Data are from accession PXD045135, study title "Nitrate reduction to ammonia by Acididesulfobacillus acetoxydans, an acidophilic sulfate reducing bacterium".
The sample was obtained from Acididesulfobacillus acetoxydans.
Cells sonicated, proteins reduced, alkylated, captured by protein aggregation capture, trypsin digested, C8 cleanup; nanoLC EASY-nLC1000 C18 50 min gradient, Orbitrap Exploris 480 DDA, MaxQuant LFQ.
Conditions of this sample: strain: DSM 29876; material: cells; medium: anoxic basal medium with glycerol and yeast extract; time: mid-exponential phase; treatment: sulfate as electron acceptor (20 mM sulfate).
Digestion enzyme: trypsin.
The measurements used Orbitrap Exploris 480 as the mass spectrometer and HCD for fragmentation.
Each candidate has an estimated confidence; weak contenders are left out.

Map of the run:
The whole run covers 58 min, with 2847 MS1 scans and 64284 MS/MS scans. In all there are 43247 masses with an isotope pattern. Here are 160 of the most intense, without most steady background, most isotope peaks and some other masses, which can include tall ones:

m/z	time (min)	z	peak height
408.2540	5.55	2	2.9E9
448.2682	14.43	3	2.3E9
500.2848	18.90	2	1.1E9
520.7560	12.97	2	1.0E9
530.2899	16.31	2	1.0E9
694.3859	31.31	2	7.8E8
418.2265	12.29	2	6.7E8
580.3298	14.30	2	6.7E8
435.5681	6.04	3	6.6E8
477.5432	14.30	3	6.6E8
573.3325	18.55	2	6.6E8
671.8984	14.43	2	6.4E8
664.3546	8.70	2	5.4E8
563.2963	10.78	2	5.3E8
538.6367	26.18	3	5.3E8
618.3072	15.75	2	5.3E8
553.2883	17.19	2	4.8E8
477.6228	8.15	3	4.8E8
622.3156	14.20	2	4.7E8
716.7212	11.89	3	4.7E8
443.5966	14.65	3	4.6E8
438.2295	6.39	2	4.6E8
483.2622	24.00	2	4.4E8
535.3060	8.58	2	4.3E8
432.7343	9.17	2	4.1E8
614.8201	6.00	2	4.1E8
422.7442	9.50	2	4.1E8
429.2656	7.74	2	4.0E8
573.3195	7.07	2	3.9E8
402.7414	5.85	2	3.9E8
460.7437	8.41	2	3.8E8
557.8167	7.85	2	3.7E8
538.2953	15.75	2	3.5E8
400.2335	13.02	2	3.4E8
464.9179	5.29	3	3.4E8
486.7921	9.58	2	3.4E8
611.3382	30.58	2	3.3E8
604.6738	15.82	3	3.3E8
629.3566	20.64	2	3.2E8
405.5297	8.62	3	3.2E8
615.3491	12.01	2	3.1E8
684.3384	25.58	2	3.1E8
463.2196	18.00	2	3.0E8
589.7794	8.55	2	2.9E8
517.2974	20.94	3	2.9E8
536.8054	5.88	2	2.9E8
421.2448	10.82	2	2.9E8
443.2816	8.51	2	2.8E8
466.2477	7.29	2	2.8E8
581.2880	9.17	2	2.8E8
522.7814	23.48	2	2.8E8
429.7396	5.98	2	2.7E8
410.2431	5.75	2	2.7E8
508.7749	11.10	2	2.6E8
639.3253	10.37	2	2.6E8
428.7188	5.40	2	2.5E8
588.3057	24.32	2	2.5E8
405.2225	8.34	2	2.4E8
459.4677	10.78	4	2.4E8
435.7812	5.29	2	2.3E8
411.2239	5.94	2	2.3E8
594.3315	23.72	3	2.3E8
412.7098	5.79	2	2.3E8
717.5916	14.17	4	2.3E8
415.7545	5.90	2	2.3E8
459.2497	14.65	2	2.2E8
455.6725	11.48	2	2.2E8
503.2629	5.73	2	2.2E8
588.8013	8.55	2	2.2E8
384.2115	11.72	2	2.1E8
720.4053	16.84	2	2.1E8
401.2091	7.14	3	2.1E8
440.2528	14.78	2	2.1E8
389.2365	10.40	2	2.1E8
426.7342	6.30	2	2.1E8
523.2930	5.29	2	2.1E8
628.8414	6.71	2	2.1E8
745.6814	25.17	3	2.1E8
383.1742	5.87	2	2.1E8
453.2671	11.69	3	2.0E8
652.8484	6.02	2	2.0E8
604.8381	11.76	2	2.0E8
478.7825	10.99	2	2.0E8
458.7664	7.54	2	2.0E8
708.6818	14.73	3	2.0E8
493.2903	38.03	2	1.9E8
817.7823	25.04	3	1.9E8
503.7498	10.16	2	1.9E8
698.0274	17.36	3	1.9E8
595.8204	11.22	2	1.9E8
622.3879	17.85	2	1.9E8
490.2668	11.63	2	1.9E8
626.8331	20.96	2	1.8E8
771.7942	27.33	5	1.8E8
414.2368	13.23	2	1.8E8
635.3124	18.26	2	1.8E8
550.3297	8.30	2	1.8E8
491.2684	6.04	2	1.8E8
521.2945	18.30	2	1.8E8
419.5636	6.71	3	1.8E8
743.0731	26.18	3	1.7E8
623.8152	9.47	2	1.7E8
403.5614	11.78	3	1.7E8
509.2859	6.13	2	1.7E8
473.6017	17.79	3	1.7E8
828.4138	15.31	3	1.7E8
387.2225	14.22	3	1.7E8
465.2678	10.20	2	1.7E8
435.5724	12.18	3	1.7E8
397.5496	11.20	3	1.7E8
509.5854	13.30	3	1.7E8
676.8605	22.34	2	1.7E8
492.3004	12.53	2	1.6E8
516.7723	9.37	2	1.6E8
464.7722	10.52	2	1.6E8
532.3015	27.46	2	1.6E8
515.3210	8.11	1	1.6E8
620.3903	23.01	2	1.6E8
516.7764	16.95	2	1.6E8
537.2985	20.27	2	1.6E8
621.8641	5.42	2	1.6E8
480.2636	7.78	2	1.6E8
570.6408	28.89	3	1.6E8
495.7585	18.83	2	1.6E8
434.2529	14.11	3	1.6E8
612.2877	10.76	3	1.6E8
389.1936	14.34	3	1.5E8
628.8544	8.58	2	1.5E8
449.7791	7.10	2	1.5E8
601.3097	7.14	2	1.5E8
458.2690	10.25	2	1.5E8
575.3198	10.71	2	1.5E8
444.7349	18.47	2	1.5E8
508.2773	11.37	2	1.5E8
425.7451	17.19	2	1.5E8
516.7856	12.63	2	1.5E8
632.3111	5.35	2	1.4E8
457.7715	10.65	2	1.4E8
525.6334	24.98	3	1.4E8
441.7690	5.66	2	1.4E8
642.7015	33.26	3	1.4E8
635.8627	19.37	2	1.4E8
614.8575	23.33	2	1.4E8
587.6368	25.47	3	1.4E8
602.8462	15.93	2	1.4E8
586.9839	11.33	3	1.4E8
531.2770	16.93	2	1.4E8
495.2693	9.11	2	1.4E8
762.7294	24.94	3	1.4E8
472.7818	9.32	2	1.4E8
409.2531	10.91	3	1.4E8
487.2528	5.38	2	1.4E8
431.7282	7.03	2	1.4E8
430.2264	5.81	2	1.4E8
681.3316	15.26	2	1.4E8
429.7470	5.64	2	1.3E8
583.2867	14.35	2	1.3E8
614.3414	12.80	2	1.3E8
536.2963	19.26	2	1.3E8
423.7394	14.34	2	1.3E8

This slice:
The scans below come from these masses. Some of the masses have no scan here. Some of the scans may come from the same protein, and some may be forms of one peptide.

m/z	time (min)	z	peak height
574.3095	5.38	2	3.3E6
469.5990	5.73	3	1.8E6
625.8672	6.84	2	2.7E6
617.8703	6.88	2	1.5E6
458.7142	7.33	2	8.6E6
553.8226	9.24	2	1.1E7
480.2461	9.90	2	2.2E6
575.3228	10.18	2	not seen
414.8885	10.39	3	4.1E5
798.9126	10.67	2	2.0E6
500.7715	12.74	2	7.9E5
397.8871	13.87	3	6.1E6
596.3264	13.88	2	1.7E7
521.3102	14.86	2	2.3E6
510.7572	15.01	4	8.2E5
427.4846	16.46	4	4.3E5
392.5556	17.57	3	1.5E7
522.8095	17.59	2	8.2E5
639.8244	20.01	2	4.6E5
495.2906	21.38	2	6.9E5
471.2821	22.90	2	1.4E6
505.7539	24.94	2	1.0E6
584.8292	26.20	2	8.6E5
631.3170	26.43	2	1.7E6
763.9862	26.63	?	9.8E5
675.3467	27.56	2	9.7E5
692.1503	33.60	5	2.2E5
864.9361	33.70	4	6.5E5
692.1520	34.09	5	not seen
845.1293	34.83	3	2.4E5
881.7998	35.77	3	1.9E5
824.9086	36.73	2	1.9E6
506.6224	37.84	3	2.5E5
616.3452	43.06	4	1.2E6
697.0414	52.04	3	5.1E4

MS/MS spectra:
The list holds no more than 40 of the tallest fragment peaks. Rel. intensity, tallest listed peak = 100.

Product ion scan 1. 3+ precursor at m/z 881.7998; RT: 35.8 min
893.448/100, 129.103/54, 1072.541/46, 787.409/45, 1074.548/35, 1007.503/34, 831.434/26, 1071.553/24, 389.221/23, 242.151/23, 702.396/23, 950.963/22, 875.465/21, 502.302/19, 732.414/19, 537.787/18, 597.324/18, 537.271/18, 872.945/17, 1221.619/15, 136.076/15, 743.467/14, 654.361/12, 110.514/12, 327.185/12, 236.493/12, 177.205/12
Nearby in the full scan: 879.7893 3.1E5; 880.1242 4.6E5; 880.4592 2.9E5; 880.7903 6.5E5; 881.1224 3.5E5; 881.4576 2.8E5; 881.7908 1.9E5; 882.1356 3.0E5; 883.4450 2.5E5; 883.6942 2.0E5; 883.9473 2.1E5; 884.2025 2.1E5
Peptide call: GAIFLKIDPDIPSSDREPEQFLR (prob. 90%)
Protein: FemABX peptidyl transferase family profile (DEACI_0382, A0A8S0Y1P3)
Peak annotations:
242.15  b3
389.22  b4
502.30  b5
537.79  y8^2+
787.41  y13^2+
893.45  y15^2+
950.96  y16^2+
1007.50  y17^2+
1071.55  y18^2+

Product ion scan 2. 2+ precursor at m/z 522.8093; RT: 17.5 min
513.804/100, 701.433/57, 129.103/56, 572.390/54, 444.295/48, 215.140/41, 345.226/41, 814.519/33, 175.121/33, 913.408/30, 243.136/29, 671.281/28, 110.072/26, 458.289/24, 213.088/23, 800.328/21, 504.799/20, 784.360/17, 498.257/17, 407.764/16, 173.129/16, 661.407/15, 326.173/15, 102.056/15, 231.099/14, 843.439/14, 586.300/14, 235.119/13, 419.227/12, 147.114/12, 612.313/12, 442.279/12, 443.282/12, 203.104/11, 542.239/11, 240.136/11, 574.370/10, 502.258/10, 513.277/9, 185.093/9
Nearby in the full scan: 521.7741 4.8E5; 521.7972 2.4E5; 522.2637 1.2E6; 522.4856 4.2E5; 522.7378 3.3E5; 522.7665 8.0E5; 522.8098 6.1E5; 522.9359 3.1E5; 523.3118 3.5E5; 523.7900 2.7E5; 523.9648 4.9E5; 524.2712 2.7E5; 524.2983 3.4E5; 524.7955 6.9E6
Peptide call: ETLEKVGLR (prob. 99%)
Protein: Ornithine carbamoyltransferase (DEACI_0504, A0A8S0WEM8)
Peak annotations:
102.06  a1
175.12  y1
203.10  a2
213.09  b2-18
215.14  int TL
231.10  b2
243.14  int LE
326.17  b3-18
345.23  y3
407.76  y7^2+
444.30  y4
458.29  y8^2+
513.80  precursor-18^2+
572.39  y5
701.43  y6
814.52  y7

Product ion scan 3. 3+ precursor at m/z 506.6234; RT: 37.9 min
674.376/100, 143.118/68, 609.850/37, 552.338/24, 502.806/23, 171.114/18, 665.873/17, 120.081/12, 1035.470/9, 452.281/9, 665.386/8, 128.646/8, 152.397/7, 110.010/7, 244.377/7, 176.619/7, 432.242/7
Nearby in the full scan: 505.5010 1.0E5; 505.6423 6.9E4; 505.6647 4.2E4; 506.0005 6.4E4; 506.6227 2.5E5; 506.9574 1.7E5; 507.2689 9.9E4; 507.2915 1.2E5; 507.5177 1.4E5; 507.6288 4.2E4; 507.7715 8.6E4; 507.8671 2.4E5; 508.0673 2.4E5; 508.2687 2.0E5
Peptide call: GIEDVTAFLLRQR (prob. 90%)
Protein: Uncharacterized protein (DEACI_0353, A0A8S0W4J8)
Peak annotations:
120.08  immonium F
143.12  a2
171.11  b2
452.28  y7^2+
502.81  y8^2+
552.34  y9^2+
609.85  y10^2+
674.38  y11^2+

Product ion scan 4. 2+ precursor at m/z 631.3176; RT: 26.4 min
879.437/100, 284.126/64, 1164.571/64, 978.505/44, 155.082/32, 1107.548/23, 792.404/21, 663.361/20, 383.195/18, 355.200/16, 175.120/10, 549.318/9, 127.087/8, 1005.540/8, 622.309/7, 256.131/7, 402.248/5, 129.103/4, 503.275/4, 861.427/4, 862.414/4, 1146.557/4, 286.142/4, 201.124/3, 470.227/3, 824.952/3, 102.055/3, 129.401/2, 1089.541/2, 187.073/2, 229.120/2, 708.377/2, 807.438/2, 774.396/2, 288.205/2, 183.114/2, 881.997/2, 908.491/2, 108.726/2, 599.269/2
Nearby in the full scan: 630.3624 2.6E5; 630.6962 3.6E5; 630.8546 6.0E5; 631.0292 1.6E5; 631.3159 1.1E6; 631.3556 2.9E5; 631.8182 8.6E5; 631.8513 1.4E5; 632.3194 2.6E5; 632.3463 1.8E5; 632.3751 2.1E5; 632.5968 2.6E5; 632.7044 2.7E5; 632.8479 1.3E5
Peptide call: [-17.0265]-QASSLYDPEIR (prob. 35%)
Protein: ABC transporter (DEACI_2019, A0A8S0W8Z8), if the peptide is right
Peak annotations:
102.06  immonium E
155.08  a2
175.12  y1
288.21  y2
470.23  b5
622.31  precursor-18^2+
792.40  y6

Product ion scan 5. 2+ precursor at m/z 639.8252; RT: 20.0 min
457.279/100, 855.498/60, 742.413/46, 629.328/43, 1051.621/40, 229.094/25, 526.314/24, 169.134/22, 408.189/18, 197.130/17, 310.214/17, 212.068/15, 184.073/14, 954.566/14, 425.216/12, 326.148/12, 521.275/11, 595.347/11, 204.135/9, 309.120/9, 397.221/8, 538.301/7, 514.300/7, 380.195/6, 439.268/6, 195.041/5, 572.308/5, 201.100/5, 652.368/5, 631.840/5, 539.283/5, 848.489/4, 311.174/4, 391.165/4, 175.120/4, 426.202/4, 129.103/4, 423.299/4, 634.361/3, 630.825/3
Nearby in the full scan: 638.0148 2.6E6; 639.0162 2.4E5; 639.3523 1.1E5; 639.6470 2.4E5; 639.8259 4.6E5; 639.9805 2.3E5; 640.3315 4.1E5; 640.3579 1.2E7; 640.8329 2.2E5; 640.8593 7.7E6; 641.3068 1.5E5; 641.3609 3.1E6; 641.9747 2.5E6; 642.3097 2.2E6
Peptide call: QASSLYDPEIR (prob. 65%); else AEKSREMEAAR picked at isotope +1 (prob. 5%)
Protein: ABC transporter (DEACI_2019, A0A8S0W8Z8), if the peptide is right
Peak annotations, assuming the first:
175.12  y1
514.30  y4
629.33  y5
630.83  precursor-18^2+
Probably mixed in: NNPVLIGDPGVGK (2+), giving y2 204.14, b2 229.09, b3 326.15, b4 425.22, y5 457.28, b5 538.30, y6 572.31, y8 742.41, y9 855.50, y10 954.57, y11 1051.62

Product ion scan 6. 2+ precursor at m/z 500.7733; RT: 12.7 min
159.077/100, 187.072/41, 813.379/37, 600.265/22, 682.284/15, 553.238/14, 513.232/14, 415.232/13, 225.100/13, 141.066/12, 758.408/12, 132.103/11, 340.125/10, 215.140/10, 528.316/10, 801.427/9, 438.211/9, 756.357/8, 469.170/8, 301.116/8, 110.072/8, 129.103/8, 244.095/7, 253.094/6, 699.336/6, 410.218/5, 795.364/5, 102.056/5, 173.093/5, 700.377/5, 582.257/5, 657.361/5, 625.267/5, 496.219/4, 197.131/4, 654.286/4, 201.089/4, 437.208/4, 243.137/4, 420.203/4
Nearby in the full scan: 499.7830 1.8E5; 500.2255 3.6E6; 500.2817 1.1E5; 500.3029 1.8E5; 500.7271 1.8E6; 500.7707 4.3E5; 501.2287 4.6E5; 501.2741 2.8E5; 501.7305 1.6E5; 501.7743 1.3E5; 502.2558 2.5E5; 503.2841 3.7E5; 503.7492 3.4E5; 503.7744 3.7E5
Peptide call: ELTEIGGPGK (prob. 90%)
Protein: Arginase (DEACI_0853, A0A8S0WWD5)
Peak annotations:
102.06  a1
129.10  y1-18
215.14  a2
243.14  b2
415.23  y5
528.32  y6
657.36  y7
758.41  y8

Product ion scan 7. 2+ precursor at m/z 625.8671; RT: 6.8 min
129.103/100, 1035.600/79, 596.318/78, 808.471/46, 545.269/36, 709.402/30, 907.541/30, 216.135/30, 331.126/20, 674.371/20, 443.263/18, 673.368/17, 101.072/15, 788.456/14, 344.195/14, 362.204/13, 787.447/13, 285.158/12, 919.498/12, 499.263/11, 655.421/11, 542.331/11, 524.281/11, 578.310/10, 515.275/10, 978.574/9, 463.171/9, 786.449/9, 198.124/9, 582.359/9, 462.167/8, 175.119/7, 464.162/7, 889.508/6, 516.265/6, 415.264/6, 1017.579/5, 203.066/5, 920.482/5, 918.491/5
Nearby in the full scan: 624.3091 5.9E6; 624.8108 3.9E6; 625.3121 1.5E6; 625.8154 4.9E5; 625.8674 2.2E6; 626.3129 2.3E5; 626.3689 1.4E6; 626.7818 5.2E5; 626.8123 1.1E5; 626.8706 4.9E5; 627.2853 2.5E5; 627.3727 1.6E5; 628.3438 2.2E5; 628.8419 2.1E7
Peptide call: unassigned

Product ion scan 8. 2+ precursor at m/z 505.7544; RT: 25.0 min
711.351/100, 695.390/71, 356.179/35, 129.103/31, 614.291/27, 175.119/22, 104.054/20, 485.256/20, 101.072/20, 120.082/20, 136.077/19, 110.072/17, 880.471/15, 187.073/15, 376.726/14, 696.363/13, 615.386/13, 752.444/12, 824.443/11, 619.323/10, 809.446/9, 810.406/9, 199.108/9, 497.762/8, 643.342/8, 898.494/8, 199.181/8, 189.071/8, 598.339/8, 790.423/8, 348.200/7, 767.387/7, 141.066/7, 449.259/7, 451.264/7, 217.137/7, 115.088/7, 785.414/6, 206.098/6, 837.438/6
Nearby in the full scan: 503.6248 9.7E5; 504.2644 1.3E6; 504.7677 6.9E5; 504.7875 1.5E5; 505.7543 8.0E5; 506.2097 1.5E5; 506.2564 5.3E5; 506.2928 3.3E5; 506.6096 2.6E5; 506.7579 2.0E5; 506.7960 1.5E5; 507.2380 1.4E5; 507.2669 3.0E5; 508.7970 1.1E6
Peptide call: ADLPEFYR (prob. 99%)
Protein: FemABX peptidyl transferase family profile (DEACI_0382, A0A8S0Y1P3)
Peak annotations:
120.08  immonium F
136.08  immonium Y
175.12  y1
187.07  b2
356.18  y5^2+
485.26  y3
614.29  y4
711.35  y5
824.44  y6

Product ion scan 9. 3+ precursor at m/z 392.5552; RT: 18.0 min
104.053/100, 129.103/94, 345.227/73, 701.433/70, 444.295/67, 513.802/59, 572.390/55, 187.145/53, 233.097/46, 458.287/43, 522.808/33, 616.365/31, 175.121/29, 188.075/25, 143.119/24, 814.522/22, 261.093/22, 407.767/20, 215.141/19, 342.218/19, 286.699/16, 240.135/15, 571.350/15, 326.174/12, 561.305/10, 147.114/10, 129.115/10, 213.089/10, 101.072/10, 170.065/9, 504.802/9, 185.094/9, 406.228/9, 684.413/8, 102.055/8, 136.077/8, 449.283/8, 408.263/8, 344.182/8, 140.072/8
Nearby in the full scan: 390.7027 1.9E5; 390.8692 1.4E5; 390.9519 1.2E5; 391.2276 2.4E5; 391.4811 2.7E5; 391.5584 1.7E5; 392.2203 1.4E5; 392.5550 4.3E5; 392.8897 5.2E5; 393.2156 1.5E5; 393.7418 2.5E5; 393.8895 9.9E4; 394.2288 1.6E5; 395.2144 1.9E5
Relative to scan 2, this peptide measures about 131.04 Da heavier. The two peak together, so the shorter may have broken off the longer in the ion source. Shared peaks include that scan's y1, y3, y4, y5, y6, y7, y7^2+ and y8^2+.
Peptide call: METLEKVGLR (prob. 99%)
Protein: Ornithine carbamoyltransferase (DEACI_0504, A0A8S0WEM8)
Peak annotations:
102.06  immonium E
104.05  immonium M
129.12  immonium R
175.12  y1
187.15  int TL-28
215.14  int TL
233.10  a2
261.09  b2
286.70  y5^2+
326.17  int ETL-18
342.22  y6-18^2+
344.18  int ETL
345.23  y3
407.77  y7^2+
444.30  y4
449.28  y8-18^2+
458.29  y8^2+
513.80  y9-18^2+
522.81  y9^2+
572.39  y5
684.41  y6-17
701.43  y6
814.52  y7

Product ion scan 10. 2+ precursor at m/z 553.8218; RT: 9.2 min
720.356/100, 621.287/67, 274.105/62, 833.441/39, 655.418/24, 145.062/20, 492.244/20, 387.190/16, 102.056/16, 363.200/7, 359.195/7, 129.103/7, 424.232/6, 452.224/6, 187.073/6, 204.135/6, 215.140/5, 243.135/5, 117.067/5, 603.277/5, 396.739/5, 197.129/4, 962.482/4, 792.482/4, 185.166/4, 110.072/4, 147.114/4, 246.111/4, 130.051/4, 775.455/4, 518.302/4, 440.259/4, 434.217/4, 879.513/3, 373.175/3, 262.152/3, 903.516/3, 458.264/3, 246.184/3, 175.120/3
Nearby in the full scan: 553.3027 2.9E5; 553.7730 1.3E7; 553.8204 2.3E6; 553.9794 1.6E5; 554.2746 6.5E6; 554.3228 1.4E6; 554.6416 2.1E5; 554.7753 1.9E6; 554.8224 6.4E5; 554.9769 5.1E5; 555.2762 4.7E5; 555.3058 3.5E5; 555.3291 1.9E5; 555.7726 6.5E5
Peptide call: AGVSHPLLQGK (prob. 90%)
Protein: Ornithine carbamoyltransferase (DEACI_0504, A0A8S0WEM8)
Peak annotations:
110.07  immonium H
129.10  y1-18
147.11  y1
204.14  y2
396.74  y7^2+
424.23  a5
434.22  b5-18
440.26  y8^2+
452.22  b5
518.30  y10^2+
655.42  y6
775.46  b8
792.48  y7
879.51  y8
903.52  b9
Probably mixed in: SGEIVEETSR (2+), giving b2 145.06, y1 175.12, y2 262.15, b3 274.11, y3 363.20, b4 387.19, y4 492.24, y5 621.29, y6 720.36, y7 833.44, y8 962.48

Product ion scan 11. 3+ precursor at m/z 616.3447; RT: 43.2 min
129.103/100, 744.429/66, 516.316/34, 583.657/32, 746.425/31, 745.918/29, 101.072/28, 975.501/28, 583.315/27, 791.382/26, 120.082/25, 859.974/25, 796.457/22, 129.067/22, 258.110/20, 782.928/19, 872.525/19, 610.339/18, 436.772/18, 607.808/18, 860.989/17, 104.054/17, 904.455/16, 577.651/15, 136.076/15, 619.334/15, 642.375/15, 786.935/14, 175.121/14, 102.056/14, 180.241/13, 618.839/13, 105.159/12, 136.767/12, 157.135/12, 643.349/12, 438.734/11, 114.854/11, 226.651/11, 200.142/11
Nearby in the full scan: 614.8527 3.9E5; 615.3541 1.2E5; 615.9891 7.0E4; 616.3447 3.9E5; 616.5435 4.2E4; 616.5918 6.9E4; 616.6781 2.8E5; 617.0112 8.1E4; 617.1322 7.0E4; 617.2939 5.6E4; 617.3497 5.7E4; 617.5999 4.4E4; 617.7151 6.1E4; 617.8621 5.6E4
Peptide call: GAEVYRDLAKEVLERV (prob. 99%)
Protein: Sporulation initiation inhibitor protein Soj (DEACI_0443, A0A8S0WL41)
Peak annotations:
101.07  a2
102.06  immonium E
129.07  b2
136.08  immonium Y
200.14  int AK
258.11  b3
436.77  y7^2+
516.32  y4
607.81  b11-18^2+
610.34  precursor-18^3+
744.43  y6
745.92  y12^2+
746.43  y12^2+ iso1
786.94  y13-17^2+
791.38  b7
859.97  y14^2+
872.53  y7
904.46  b8
975.50  b9

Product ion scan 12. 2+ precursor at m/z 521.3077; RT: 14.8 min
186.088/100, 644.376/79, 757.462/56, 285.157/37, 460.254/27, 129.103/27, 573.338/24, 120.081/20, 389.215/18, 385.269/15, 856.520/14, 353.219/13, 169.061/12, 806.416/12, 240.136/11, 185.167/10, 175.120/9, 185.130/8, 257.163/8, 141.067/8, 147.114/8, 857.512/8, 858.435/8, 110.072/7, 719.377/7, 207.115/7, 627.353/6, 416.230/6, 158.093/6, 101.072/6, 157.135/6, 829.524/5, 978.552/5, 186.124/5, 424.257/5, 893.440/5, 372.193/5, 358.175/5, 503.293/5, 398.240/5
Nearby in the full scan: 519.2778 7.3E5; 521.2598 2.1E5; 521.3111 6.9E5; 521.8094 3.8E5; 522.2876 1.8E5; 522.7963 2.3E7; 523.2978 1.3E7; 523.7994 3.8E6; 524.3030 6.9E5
Peptide call: ANVIAIANQK (prob. 99%)
Protein: Sporulation initiation inhibitor protein Soj (DEACI_0443, A0A8S0WL41)
Peak annotations:
101.07  immonium Q
129.10  y1-18
147.11  y1
157.14  int IA-28
158.09  a2
169.06  b2-17
185.13  int IA
186.09  b2
257.16  a3
285.16  b3
372.19  y3-17
389.22  y3
398.24  b4
460.25  y4
573.34  y5
627.35  y6-17
644.38  y6
757.46  y7

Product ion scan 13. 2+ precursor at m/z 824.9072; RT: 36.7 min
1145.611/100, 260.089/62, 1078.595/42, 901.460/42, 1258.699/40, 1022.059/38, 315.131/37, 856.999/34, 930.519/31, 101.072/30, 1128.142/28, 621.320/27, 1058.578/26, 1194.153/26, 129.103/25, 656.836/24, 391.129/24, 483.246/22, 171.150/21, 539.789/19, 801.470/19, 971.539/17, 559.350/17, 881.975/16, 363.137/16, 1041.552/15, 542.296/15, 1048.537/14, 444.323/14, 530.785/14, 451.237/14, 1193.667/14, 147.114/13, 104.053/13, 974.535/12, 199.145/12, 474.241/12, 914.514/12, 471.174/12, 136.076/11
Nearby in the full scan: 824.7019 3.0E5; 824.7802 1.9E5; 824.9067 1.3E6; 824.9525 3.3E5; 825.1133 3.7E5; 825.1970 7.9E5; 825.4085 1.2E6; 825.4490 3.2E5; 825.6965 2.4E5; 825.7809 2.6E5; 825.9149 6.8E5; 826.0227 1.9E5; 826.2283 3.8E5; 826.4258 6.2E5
Peptide call: SDGMLSQEEIDALLK (prob. 90%)
Protein: Flagellar motor switch FliN/Type III secretion HrcQb (DEACI_0262, A0A8S0X717)
Peak annotations:
101.07  immonium Q
104.05  immonium M
129.10  y1-18
147.11  y1
260.09  b3
363.14  a4
391.13  b4
444.32  y4
559.35  y5
801.47  y7
930.52  y8
1041.55  y9-17
1058.58  y9
1145.61  y10
1258.70  y11

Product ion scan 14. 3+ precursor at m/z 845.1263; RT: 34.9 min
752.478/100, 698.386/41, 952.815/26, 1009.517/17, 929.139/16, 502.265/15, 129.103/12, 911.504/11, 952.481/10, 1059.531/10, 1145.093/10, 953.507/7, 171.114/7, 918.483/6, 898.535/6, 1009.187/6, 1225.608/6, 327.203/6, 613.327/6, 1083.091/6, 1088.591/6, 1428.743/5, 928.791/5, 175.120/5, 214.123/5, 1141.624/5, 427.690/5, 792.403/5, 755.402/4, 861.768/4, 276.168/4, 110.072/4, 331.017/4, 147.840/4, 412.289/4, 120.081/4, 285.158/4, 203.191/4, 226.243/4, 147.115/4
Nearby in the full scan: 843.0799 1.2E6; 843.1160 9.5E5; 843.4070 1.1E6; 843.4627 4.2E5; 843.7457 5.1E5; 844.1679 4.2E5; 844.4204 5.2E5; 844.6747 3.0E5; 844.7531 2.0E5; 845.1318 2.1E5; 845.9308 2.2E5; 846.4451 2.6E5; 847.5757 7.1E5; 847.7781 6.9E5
Peptide call: LQRLGWQVEDLGNLNVPVPETR (prob. 90%)
Protein: Arginase (DEACI_0853, A0A8S0WWD5)
Peak annotations:
175.12  y1
276.17  y2
285.16  int LGN
327.20  int LNV
502.27  y4
613.33  b10^2+
698.39  y6
755.40  b13^2+
911.50  y8
918.48  b16^2+
1225.61  b10

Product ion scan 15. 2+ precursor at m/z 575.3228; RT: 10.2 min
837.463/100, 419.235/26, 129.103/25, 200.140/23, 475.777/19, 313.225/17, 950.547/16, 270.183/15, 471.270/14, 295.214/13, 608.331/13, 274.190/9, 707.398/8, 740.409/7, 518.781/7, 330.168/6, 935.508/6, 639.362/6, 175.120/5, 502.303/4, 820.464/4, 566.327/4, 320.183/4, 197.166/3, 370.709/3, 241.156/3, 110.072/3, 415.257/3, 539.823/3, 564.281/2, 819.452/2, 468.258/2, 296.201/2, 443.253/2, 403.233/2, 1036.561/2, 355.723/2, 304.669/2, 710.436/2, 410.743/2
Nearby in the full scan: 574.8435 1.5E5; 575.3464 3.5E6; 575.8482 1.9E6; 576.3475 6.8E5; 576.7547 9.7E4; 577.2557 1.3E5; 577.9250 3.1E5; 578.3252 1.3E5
Peptide call: ITDIVHPAQR (prob. 99%)
Protein: Flagellar motor switch FliN/Type III secretion HrcQb (DEACI_0262, A0A8S0X717)
Peak annotations:
110.07  immonium H
175.12  y1
304.67  y5^2+
330.17  b3
410.74  y7^2+
415.26  a4
443.25  b4
468.26  y8^2+
471.27  y4
518.78  y9^2+
566.33  precursor-18^2+
608.33  y5
707.40  y6
935.51  y8
1036.56  y9
Probably mixed in: AKLPTHVEVR (2+), giving b2 200.14, y2 274.19, b3 313.23, y3 403.23, y4 502.30, y5 639.36, y6 740.41, y7 837.46, y8 950.55

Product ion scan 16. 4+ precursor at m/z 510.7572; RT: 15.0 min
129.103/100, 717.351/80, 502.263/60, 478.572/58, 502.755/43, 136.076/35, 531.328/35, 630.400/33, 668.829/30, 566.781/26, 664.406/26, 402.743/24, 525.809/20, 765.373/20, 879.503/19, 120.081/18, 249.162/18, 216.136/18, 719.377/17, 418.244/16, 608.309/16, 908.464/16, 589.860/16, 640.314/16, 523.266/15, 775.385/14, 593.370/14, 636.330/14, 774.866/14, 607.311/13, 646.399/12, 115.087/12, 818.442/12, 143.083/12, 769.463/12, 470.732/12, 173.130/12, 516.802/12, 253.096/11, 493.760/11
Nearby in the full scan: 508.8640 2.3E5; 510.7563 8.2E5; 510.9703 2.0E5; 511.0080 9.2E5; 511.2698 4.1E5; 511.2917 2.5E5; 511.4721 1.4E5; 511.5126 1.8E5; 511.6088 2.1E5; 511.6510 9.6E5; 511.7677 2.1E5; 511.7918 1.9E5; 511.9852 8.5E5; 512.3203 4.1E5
Peptide call: SKLYDPGFSHGYRQGKAE (prob. 90%)
Protein: Cobalt-precorrin-4 C(11)-methyltransferase (DEACI_2575, A0A8S0WPG7)
Peak annotations:
120.08  immonium F
136.08  immonium Y
216.14  b2
478.57  y13^3+
523.27  y9^2+
566.78  b10^2+
607.31  b5
640.31  y11^2+
668.83  y12^2+
717.35  y13^2+
774.87  y14^2+
908.46  b8

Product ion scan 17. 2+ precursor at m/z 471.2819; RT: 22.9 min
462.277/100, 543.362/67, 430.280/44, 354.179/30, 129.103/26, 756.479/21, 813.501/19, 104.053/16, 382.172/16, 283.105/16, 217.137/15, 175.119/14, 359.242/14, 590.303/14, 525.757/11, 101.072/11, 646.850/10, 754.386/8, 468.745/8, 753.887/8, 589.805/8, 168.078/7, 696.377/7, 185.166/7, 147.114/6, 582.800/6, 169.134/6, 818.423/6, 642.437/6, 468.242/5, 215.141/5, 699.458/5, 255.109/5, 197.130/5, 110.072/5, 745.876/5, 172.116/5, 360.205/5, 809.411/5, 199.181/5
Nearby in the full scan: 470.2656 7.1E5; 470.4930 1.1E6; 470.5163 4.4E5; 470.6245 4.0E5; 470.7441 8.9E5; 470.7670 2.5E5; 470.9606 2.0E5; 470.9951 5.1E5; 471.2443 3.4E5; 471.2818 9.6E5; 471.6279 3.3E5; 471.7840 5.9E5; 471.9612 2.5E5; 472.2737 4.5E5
Peptide call: QGGGVLAALR (prob. 99%)
Protein: DAK2 domain fusion protein YloV (DEACI_0846, A0A8S0Y449)
Peak annotations:
101.07  a1
168.08  b2-18
175.12  y1
283.11  b4-17
359.24  y3
382.17  b5-17
430.28  y4
462.28  precursor-18^2+
543.36  y5
642.44  y6
699.46  y7
756.48  y8
813.50  y9

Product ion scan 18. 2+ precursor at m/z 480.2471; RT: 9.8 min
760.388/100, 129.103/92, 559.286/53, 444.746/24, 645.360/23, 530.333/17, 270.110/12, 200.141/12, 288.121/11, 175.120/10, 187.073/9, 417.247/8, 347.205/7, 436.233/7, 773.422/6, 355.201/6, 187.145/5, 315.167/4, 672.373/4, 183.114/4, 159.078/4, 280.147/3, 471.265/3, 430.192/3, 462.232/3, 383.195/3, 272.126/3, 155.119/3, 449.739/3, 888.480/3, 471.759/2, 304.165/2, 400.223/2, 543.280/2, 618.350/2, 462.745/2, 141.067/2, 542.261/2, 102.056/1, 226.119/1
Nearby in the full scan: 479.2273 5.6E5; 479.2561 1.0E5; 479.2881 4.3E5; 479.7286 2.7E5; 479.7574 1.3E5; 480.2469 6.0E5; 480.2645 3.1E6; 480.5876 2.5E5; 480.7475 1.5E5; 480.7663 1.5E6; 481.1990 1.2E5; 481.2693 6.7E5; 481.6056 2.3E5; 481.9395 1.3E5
Peptide call: GETIPDTAR (prob. 99%)
Protein: Ornithine carbamoyltransferase (DEACI_0504, A0A8S0WEM8)
Peak annotations:
102.06  immonium E
159.08  a2
175.12  y1
187.07  b2
270.11  b3-18
280.15  y5^2+
288.12  b3
347.21  y3
383.20  b4-18
462.23  y4
542.26  y5-17
559.29  y5
672.37  y6
773.42  y7
Probably mixed in: AKDDILER (2+), giving b2 200.14, y2 304.17, b3 315.17, y3 417.25, b4 430.19, y4 530.33, b5 543.28, y5 645.36, y6 760.39, y7 888.48

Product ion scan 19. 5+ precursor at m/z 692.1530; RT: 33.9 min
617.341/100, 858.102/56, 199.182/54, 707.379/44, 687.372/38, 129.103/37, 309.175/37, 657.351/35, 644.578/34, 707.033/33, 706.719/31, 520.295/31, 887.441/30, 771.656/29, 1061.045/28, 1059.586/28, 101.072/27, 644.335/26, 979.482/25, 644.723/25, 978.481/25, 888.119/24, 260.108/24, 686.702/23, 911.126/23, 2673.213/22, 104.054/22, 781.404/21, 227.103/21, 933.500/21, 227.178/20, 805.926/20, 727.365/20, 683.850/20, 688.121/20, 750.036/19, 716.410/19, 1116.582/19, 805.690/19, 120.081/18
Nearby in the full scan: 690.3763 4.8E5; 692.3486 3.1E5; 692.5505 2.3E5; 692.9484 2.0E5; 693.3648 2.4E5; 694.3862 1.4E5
Peptide call: LIQDQEASPEVQGMFKHLEEDKGMVPPTFR (prob. 90%)
Protein: Alkylhydroperoxidase AhpD core domain protein (DEACI_1456, A0A8S0Y323)
Peak annotations:
101.07  immonium Q
104.05  immonium M
120.08  immonium F
199.18  a2
227.18  b2
309.18  y5^2+
520.30  y4
617.34  y5
644.34  y16^3+
707.03  y18^3+
716.41  y6
727.37  b6
858.10  y22^3+
887.44  y8-17

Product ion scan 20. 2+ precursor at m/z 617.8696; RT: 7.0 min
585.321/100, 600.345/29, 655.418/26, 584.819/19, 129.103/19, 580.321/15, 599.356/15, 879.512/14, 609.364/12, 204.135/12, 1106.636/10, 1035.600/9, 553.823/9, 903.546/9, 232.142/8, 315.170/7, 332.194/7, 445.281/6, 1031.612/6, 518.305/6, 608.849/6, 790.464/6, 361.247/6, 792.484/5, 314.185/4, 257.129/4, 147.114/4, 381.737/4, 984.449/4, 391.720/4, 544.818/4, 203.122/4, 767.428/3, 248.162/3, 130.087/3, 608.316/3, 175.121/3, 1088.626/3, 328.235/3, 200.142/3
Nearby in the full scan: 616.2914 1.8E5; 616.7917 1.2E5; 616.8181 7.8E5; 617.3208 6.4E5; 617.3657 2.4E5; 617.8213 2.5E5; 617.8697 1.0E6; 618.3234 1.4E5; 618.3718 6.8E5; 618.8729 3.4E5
Against scan 10, the neutral mass is about 128.10 Da heavier. Shared peaks include that scan's y1, y2, y6, y7, y8 and y10^2+. Moved by the same mass: that scan's b5 to 580.32 (b6 here), b8 to 903.55 (b9 here), b9 to 1031.61 (b10 here).
Peptide call: KAGVSHPLLQGK (prob. 99%)
Protein: Ornithine carbamoyltransferase (DEACI_0504, A0A8S0WEM8)
Peak annotations:
129.10  y1-18
130.09  y1-17
147.11  y1
200.14  b2
204.14  y2
314.19  y3-18
315.17  y3-17
332.19  y3
445.28  y4
518.31  y10^2+
544.82  b11^2+
553.82  y11^2+
580.32  b6
609.36  precursor-17^2+
655.42  y6
790.46  b8
792.48  y7
879.51  y8
903.55  b9
1031.61  b10
1035.60  y10
1088.63  b11
1106.64  y11

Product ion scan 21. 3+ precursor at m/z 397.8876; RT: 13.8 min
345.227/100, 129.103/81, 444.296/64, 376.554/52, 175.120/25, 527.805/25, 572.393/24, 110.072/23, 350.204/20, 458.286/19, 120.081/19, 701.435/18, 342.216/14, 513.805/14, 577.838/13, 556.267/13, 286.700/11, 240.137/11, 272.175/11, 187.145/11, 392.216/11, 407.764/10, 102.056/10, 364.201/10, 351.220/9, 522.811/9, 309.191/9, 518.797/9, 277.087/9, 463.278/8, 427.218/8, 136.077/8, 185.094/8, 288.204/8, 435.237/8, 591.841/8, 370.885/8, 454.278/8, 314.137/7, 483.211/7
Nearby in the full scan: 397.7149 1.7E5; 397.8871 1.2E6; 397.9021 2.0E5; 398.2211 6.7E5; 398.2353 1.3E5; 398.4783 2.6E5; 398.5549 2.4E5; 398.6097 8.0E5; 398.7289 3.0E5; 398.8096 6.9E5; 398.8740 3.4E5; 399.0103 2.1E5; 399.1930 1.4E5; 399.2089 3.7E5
Compared with scan 9, this peptide measures about 16.00 Da heavier. Shared peaks include that scan's y3, y4, y5, y5^2+, y6, y7^2+, y8^2+ and y9^2+. Shifted by that mass: that scan's b2 to 277.09.
Peptide call: M[+15.9949]ETLEKVGLR (prob. 99%)
Protein: Ornithine carbamoyltransferase (DEACI_0504, A0A8S0WEM8)
Peak annotations:
102.06  immonium E
175.12  y1
277.09  b2
286.70  y5^2+
288.20  y2
314.14  b3-64
342.22  y6-18^2+
345.23  y3
351.22  y6^2+
376.55  precursor-64^3+
392.22  precursor-17^3+
407.76  y7^2+
427.22  b4-64
444.30  y4
458.29  y8^2+
513.81  y9-18^2+
522.81  y9^2+
556.27  b5-64
572.39  y5
701.44  y6

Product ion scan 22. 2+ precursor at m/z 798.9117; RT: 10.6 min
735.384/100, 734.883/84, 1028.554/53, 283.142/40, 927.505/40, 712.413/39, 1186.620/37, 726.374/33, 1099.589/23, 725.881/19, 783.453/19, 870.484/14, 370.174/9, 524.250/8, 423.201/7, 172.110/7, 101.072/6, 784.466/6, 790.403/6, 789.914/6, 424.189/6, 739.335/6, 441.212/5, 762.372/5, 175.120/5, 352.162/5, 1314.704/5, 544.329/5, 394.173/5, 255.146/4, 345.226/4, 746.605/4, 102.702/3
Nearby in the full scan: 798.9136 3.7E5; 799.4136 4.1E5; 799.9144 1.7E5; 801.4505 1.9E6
Peptide call: GAPGQSATGSAPAAQGIR (prob. 99%)
Protein: Flagellar motor switch FliN/Type III secretion HrcQb (DEACI_0262, A0A8S0X717)
Peak annotations:
101.07  a2
175.12  y1
255.15  a4
283.14  b4
345.23  y3
370.17  int PGQS
394.17  b5-17
441.21  int PGQSA
544.33  y5
712.41  y7
725.88  y16-18^2+
726.37  y16-17^2+
734.88  y16^2+
735.38  y16^2+ iso1
783.45  y8
789.91  precursor-18^2+
790.40  precursor-17^2+
870.48  y9
927.51  y10
1028.55  y11
1099.59  y12
1186.62  y13

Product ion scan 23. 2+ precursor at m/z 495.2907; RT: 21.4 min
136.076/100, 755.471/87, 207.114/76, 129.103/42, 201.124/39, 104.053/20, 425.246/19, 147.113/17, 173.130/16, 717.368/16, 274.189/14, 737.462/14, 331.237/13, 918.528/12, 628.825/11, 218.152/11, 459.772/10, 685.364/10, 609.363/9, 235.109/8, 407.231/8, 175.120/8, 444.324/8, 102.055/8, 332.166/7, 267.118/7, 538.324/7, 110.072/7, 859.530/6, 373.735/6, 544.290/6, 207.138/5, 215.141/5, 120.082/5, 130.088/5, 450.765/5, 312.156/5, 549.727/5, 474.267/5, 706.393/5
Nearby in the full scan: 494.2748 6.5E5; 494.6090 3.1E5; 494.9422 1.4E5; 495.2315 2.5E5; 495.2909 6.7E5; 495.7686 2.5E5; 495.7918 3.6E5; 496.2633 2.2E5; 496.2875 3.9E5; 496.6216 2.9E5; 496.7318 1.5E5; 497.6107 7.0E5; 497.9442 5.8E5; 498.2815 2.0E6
Peptide call: unassigned

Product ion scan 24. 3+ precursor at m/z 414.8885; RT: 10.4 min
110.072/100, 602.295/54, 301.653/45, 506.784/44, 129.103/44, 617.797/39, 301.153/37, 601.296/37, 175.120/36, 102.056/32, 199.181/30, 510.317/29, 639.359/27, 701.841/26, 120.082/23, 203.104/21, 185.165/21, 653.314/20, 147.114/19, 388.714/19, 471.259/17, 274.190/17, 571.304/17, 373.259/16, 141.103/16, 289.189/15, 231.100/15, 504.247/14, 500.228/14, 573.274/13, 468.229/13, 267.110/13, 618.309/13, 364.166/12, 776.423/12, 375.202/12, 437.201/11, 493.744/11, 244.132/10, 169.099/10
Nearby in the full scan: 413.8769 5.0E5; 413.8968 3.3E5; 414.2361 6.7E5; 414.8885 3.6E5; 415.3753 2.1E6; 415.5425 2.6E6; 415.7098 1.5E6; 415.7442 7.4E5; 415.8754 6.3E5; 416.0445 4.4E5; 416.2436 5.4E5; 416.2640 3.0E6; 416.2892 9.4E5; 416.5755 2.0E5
Peptide call: TEADVAPLRDR (prob. 90%)
Protein: HD/PDEase domain protein (DEACI_1275, A0A8S0VYY6)
Peak annotations:
102.06  immonium E
175.12  y1
203.10  a2
231.10  b2
471.26  y8^2+
506.78  y9^2+
571.30  y10^2+
639.36  y5-17

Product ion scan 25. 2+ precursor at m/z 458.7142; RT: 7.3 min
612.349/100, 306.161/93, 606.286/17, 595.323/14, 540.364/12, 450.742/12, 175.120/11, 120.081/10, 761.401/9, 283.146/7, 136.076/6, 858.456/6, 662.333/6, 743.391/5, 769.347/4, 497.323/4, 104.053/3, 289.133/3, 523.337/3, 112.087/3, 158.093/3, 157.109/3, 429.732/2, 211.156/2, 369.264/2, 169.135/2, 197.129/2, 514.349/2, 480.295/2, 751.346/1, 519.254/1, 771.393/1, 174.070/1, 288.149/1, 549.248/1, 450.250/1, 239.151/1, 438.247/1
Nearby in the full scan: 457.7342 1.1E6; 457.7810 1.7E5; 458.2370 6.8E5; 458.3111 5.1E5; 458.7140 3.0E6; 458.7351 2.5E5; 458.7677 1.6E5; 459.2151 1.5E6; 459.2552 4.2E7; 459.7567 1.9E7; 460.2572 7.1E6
Peptide call: FYSSQER (prob. 98%)
Protein: Uncharacterized protein (DEACI_0353, A0A8S0W4J8)
Peak annotations:
112.09  immonium R-17
120.08  immonium F
136.08  immonium Y
157.11  y1-18
158.09  y1-17
175.12  y1
283.15  a2
519.25  y4
606.29  y5
751.35  y6-18
769.35  y6
Probably mixed in: RVIQDMR (2+), giving y2 306.16, b3 369.26, b4 497.32, y4 549.25, b5 612.35, y5 662.33, b6 743.39, y6 761.40

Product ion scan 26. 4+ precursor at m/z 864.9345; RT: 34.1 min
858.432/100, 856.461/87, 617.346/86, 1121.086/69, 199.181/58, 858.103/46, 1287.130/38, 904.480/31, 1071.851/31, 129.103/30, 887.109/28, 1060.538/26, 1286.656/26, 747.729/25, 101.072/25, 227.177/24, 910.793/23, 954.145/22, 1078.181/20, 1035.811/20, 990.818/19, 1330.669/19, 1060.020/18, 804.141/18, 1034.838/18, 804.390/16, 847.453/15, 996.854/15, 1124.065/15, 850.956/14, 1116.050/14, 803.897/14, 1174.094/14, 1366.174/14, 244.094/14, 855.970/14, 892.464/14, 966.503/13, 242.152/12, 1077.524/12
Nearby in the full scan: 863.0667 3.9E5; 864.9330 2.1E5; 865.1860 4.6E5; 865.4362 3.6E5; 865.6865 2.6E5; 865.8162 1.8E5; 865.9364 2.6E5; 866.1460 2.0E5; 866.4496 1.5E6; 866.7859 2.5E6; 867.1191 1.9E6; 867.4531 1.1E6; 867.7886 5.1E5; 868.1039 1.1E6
The same neutral mass as scan 19, at another charge and at about the same time. Shared peaks include that scan's b2, y5 and y22^3+.
Peptide call: LIQDQEASPEVQGMFKHLEEDKGMVPPTFR (prob. 90%)
Protein: Alkylhydroperoxidase AhpD core domain protein (DEACI_1456, A0A8S0Y323)
Peak annotations:
101.07  immonium Q
199.18  a2
227.18  b2
617.35  y5
847.45  y7
858.10  y22^3+
858.43  y22^3+ iso1
887.11  y23^3+
892.46  y15^2+
904.48  y8
910.79  y24^3+
1034.84  y27^3+
1060.02  y18^2+
1077.52  y28^3+
1124.07  y19^2+
1286.66  y22^2+

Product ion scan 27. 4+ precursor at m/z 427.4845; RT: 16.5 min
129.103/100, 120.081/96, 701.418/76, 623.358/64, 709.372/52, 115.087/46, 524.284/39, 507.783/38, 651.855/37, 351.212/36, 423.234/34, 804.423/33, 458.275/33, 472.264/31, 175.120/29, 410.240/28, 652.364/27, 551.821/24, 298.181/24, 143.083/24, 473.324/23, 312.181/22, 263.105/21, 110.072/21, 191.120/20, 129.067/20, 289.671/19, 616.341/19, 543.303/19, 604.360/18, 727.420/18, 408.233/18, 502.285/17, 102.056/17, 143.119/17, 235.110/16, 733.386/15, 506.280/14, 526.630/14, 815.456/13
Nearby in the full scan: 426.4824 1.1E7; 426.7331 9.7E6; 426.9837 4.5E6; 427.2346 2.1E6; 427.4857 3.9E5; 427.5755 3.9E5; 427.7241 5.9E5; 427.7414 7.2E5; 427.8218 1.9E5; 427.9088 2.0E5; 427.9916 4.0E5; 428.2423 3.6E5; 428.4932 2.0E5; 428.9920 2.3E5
Peptide call: none found

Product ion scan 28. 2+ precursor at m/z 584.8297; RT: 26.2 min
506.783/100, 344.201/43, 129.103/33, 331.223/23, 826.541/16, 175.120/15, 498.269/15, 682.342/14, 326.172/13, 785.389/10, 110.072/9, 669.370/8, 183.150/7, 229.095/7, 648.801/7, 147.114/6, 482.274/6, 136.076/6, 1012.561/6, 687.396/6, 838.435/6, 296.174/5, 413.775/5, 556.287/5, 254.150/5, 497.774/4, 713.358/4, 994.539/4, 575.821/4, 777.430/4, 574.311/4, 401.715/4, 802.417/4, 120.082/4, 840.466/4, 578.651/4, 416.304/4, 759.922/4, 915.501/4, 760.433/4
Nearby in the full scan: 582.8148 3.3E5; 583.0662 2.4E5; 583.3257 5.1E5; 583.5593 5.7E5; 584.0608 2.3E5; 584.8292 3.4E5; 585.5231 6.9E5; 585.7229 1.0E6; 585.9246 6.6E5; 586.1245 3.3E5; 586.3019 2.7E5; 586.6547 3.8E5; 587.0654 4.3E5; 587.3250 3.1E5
Peptide call: GVPIDLGADRR (prob. 99%)
Protein: Arginase (DEACI_0853, A0A8S0WWD5)
Peak annotations:
129.10  a2
175.12  y1
254.15  b3
326.17  int PID
331.22  y2
344.20  y6^2+
401.72  y7^2+
497.77  b10^2+
498.27  y9-17^2+
506.78  y9^2+
574.31  y5
575.82  precursor-18^2+
687.40  y6
785.39  y7-17
802.42  y7
838.44  b9
915.50  y8
994.54  b10
1012.56  y9

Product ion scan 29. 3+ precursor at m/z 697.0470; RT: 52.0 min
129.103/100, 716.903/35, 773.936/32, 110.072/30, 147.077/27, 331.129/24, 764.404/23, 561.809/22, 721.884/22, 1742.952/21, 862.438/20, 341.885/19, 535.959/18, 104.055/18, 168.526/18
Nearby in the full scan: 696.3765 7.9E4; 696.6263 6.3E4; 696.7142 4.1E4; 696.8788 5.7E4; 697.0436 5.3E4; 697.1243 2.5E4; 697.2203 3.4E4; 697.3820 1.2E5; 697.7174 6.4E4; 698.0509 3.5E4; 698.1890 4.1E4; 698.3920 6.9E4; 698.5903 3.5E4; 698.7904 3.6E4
Peptide call: no peptide assigned

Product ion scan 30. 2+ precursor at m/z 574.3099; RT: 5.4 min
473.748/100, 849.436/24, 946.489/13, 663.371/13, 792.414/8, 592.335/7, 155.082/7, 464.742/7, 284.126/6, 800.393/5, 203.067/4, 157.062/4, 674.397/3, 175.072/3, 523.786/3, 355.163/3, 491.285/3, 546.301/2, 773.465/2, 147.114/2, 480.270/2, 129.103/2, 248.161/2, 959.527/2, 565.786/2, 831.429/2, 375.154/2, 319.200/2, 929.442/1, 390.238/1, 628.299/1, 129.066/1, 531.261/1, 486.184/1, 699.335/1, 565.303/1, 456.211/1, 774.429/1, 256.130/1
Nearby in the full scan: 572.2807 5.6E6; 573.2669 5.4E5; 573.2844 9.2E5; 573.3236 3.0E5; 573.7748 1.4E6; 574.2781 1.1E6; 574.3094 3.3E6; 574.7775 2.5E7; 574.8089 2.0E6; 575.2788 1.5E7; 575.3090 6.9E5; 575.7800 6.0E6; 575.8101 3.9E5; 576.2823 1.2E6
Peptide call: TSGEVKNGLSR (prob. 90%)
Protein: FemABX peptidyl transferase family profile (DEACI_0382, A0A8S0Y1P3)
Peak annotations:
375.15  b4
456.21  b5-18
480.27  y9^2+
523.79  y10^2+
546.30  y5
565.30  precursor-18^2+
674.40  y6
699.34  b7-17
773.47  y7
959.53  y9

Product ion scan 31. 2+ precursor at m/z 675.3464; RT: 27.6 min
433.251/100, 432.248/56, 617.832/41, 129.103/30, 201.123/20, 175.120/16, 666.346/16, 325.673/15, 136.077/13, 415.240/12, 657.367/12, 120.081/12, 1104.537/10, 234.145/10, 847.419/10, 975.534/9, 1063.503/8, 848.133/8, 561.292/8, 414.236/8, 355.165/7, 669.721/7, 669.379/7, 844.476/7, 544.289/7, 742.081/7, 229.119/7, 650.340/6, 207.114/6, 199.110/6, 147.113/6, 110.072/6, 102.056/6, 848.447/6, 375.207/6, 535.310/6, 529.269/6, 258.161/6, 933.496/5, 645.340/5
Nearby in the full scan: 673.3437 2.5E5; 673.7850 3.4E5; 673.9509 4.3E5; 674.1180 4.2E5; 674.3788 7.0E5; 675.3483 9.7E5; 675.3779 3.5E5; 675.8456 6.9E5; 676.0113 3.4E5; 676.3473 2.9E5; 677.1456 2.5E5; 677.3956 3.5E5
Peptide call: DLSGLVDDRFGR (prob. 90%)
Protein: Dinitrogenase iron-molybdenum cofactor (DEACI_1025, A0A8S0WET8)
Peak annotations:
120.08  immonium F
175.12  y1
201.12  a2
229.12  b2
355.17  b4-18
535.31  y4
561.29  y10^2+
617.83  y11^2+
650.34  y5
666.35  precursor-18^2+
1104.54  y10-17

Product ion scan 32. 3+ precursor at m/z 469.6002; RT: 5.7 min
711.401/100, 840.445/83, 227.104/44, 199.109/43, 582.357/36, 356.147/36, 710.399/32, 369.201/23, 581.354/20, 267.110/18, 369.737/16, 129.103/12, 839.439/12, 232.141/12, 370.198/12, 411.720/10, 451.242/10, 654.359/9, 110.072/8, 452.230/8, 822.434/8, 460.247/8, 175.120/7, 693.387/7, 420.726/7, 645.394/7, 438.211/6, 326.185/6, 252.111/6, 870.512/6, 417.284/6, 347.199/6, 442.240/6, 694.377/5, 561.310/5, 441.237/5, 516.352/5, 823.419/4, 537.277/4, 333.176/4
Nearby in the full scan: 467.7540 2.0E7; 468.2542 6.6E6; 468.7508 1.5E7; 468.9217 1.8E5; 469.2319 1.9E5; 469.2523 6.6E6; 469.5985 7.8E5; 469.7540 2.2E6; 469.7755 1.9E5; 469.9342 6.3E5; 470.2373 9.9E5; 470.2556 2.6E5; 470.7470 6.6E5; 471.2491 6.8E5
Peptide call: VSVHNPQEVAKAK (prob. 90%)
Protein: Ketoisovalerate oxidoreductase subunit VorA (DEACI_2535, A0A8S0XY86)
Peak annotations:
110.07  immonium H
129.10  y1-18
417.28  y4
516.35  y5
537.28  b5
561.31  y10^2+
645.39  y6
654.36  y12^2+
870.51  y8
Probably mixed in: PEEIVHGR (2+), giving y1 175.12, b2 227.10, y2 232.14, b3 356.15, y3 369.20, y5 581.35, y6 710.40, y7 839.44

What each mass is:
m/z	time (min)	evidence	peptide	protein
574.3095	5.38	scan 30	TSGEVKNGLSR	FemABX peptidyl transferase family profile (A0A8S0Y1P3)
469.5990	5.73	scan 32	VSVHNPQEVAKAK	Ketoisovalerate oxidoreductase subunit VorA (A0A8S0XY86)
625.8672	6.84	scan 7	not assigned	-
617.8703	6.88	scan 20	KAGVSHPLLQGK	Ornithine carbamoyltransferase (A0A8S0WEM8)
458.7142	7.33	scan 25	FYSSQER	Uncharacterized protein (A0A8S0W4J8)
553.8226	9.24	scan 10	AGVSHPLLQGK	Ornithine carbamoyltransferase (A0A8S0WEM8)
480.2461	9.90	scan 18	GETIPDTAR	Ornithine carbamoyltransferase (A0A8S0WEM8)
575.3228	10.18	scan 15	ITDIVHPAQR	Flagellar motor switch FliN/Type III secretion HrcQb (A0A8S0X717)
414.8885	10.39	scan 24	TEADVAPLRDR	HD/PDEase domain protein (A0A8S0VYY6)
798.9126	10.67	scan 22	GAPGQSATGSAPAAQGIR	Flagellar motor switch FliN/Type III secretion HrcQb (A0A8S0X717)
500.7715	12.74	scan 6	ELTEIGGPGK	Arginase (A0A8S0WWD5)
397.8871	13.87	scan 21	M[+15.9949]ETLEKVGLR	Ornithine carbamoyltransferase (A0A8S0WEM8)
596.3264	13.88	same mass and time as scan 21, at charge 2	M[+15.9949]ETLEKVGLR	Ornithine carbamoyltransferase (A0A8S0WEM8)
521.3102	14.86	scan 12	ANVIAIANQK	Sporulation initiation inhibitor protein Soj (A0A8S0WL41)
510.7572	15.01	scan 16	SKLYDPGFSHGYRQGKAE	Cobalt-precorrin-4 C(11)-methyltransferase (A0A8S0WPG7)
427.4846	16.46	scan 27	not assigned	-
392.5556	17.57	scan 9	METLEKVGLR	Ornithine carbamoyltransferase (A0A8S0WEM8)
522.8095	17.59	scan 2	ETLEKVGLR	Ornithine carbamoyltransferase (A0A8S0WEM8)
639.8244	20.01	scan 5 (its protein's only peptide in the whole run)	QASSLYDPEIR (uncertain)	ABC transporter (A0A8S0W8Z8), if the peptide is right (rests on one peptide)
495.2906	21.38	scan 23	not assigned	-
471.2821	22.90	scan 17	QGGGVLAALR	DAK2 domain fusion protein YloV (A0A8S0Y449)
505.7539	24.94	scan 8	ADLPEFYR	FemABX peptidyl transferase family profile (A0A8S0Y1P3)
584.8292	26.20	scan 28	GVPIDLGADRR	Arginase (A0A8S0WWD5)
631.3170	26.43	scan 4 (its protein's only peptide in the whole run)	[-17.0265]-QASSLYDPEIR (only a guess)	ABC transporter (A0A8S0W8Z8), if the peptide is right (rests on one peptide)
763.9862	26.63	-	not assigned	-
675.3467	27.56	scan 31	DLSGLVDDRFGR	Dinitrogenase iron-molybdenum cofactor (A0A8S0WET8)
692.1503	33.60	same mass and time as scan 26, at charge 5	LIQDQEASPEVQGMFKHLEEDKGMVPPTFR	Alkylhydroperoxidase AhpD core domain protein (A0A8S0Y323)
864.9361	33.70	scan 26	LIQDQEASPEVQGMFKHLEEDKGMVPPTFR	Alkylhydroperoxidase AhpD core domain protein (A0A8S0Y323)
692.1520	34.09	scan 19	LIQDQEASPEVQGMFKHLEEDKGMVPPTFR	Alkylhydroperoxidase AhpD core domain protein (A0A8S0Y323)
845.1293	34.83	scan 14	LQRLGWQVEDLGNLNVPVPETR	Arginase (A0A8S0WWD5)
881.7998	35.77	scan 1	GAIFLKIDPDIPSSDREPEQFLR	FemABX peptidyl transferase family profile (A0A8S0Y1P3)
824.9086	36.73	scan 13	SDGMLSQEEIDALLK	Flagellar motor switch FliN/Type III secretion HrcQb (A0A8S0X717)
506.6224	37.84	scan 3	GIEDVTAFLLRQR	Uncharacterized protein (A0A8S0W4J8)
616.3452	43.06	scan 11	GAEVYRDLAKEVLERV	Sporulation initiation inhibitor protein Soj (A0A8S0WL41)
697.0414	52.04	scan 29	not assigned	-

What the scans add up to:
- Scans 1, 8 and 30: 3 peptides of FemABX peptidyl transferase family profile (DEACI_0382, A0A8S0Y1P3). These scans cover residues 106-128, 189-196 and 369-379 of its 382 residues.
- Scans 2, 9, 10, 18, 20 and 21: 5 peptides of Ornithine carbamoyltransferase (DEACI_0504, A0A8S0WEM8). These scans cover residues 3-12, 42-53 and 94-102 of its 316 residues.
- Scans 3 and 25: 2 peptides of Uncharacterized protein (DEACI_0353, A0A8S0W4J8). These scans cover residues 170-182 and 224-230 of its 250 residues.
- Scans 6, 14 and 28: 3 peptides of Arginase (DEACI_0853, A0A8S0WWD5). These scans cover residues 10-20, 38-59 and 154-163 of its 300 residues.
- Scans 11 and 12: 2 peptides of Sporulation initiation inhibitor protein Soj (DEACI_0443, A0A8S0WL41). These scans cover residues 2-11 and 238-253 of its 253 residues.
- Scans 13, 15 and 22: 3 peptides of Flagellar motor switch FliN/Type III secretion HrcQb (DEACI_0262, A0A8S0X717). These scans cover residues 2-16, 276-293 and 422-431 of its 436 residues.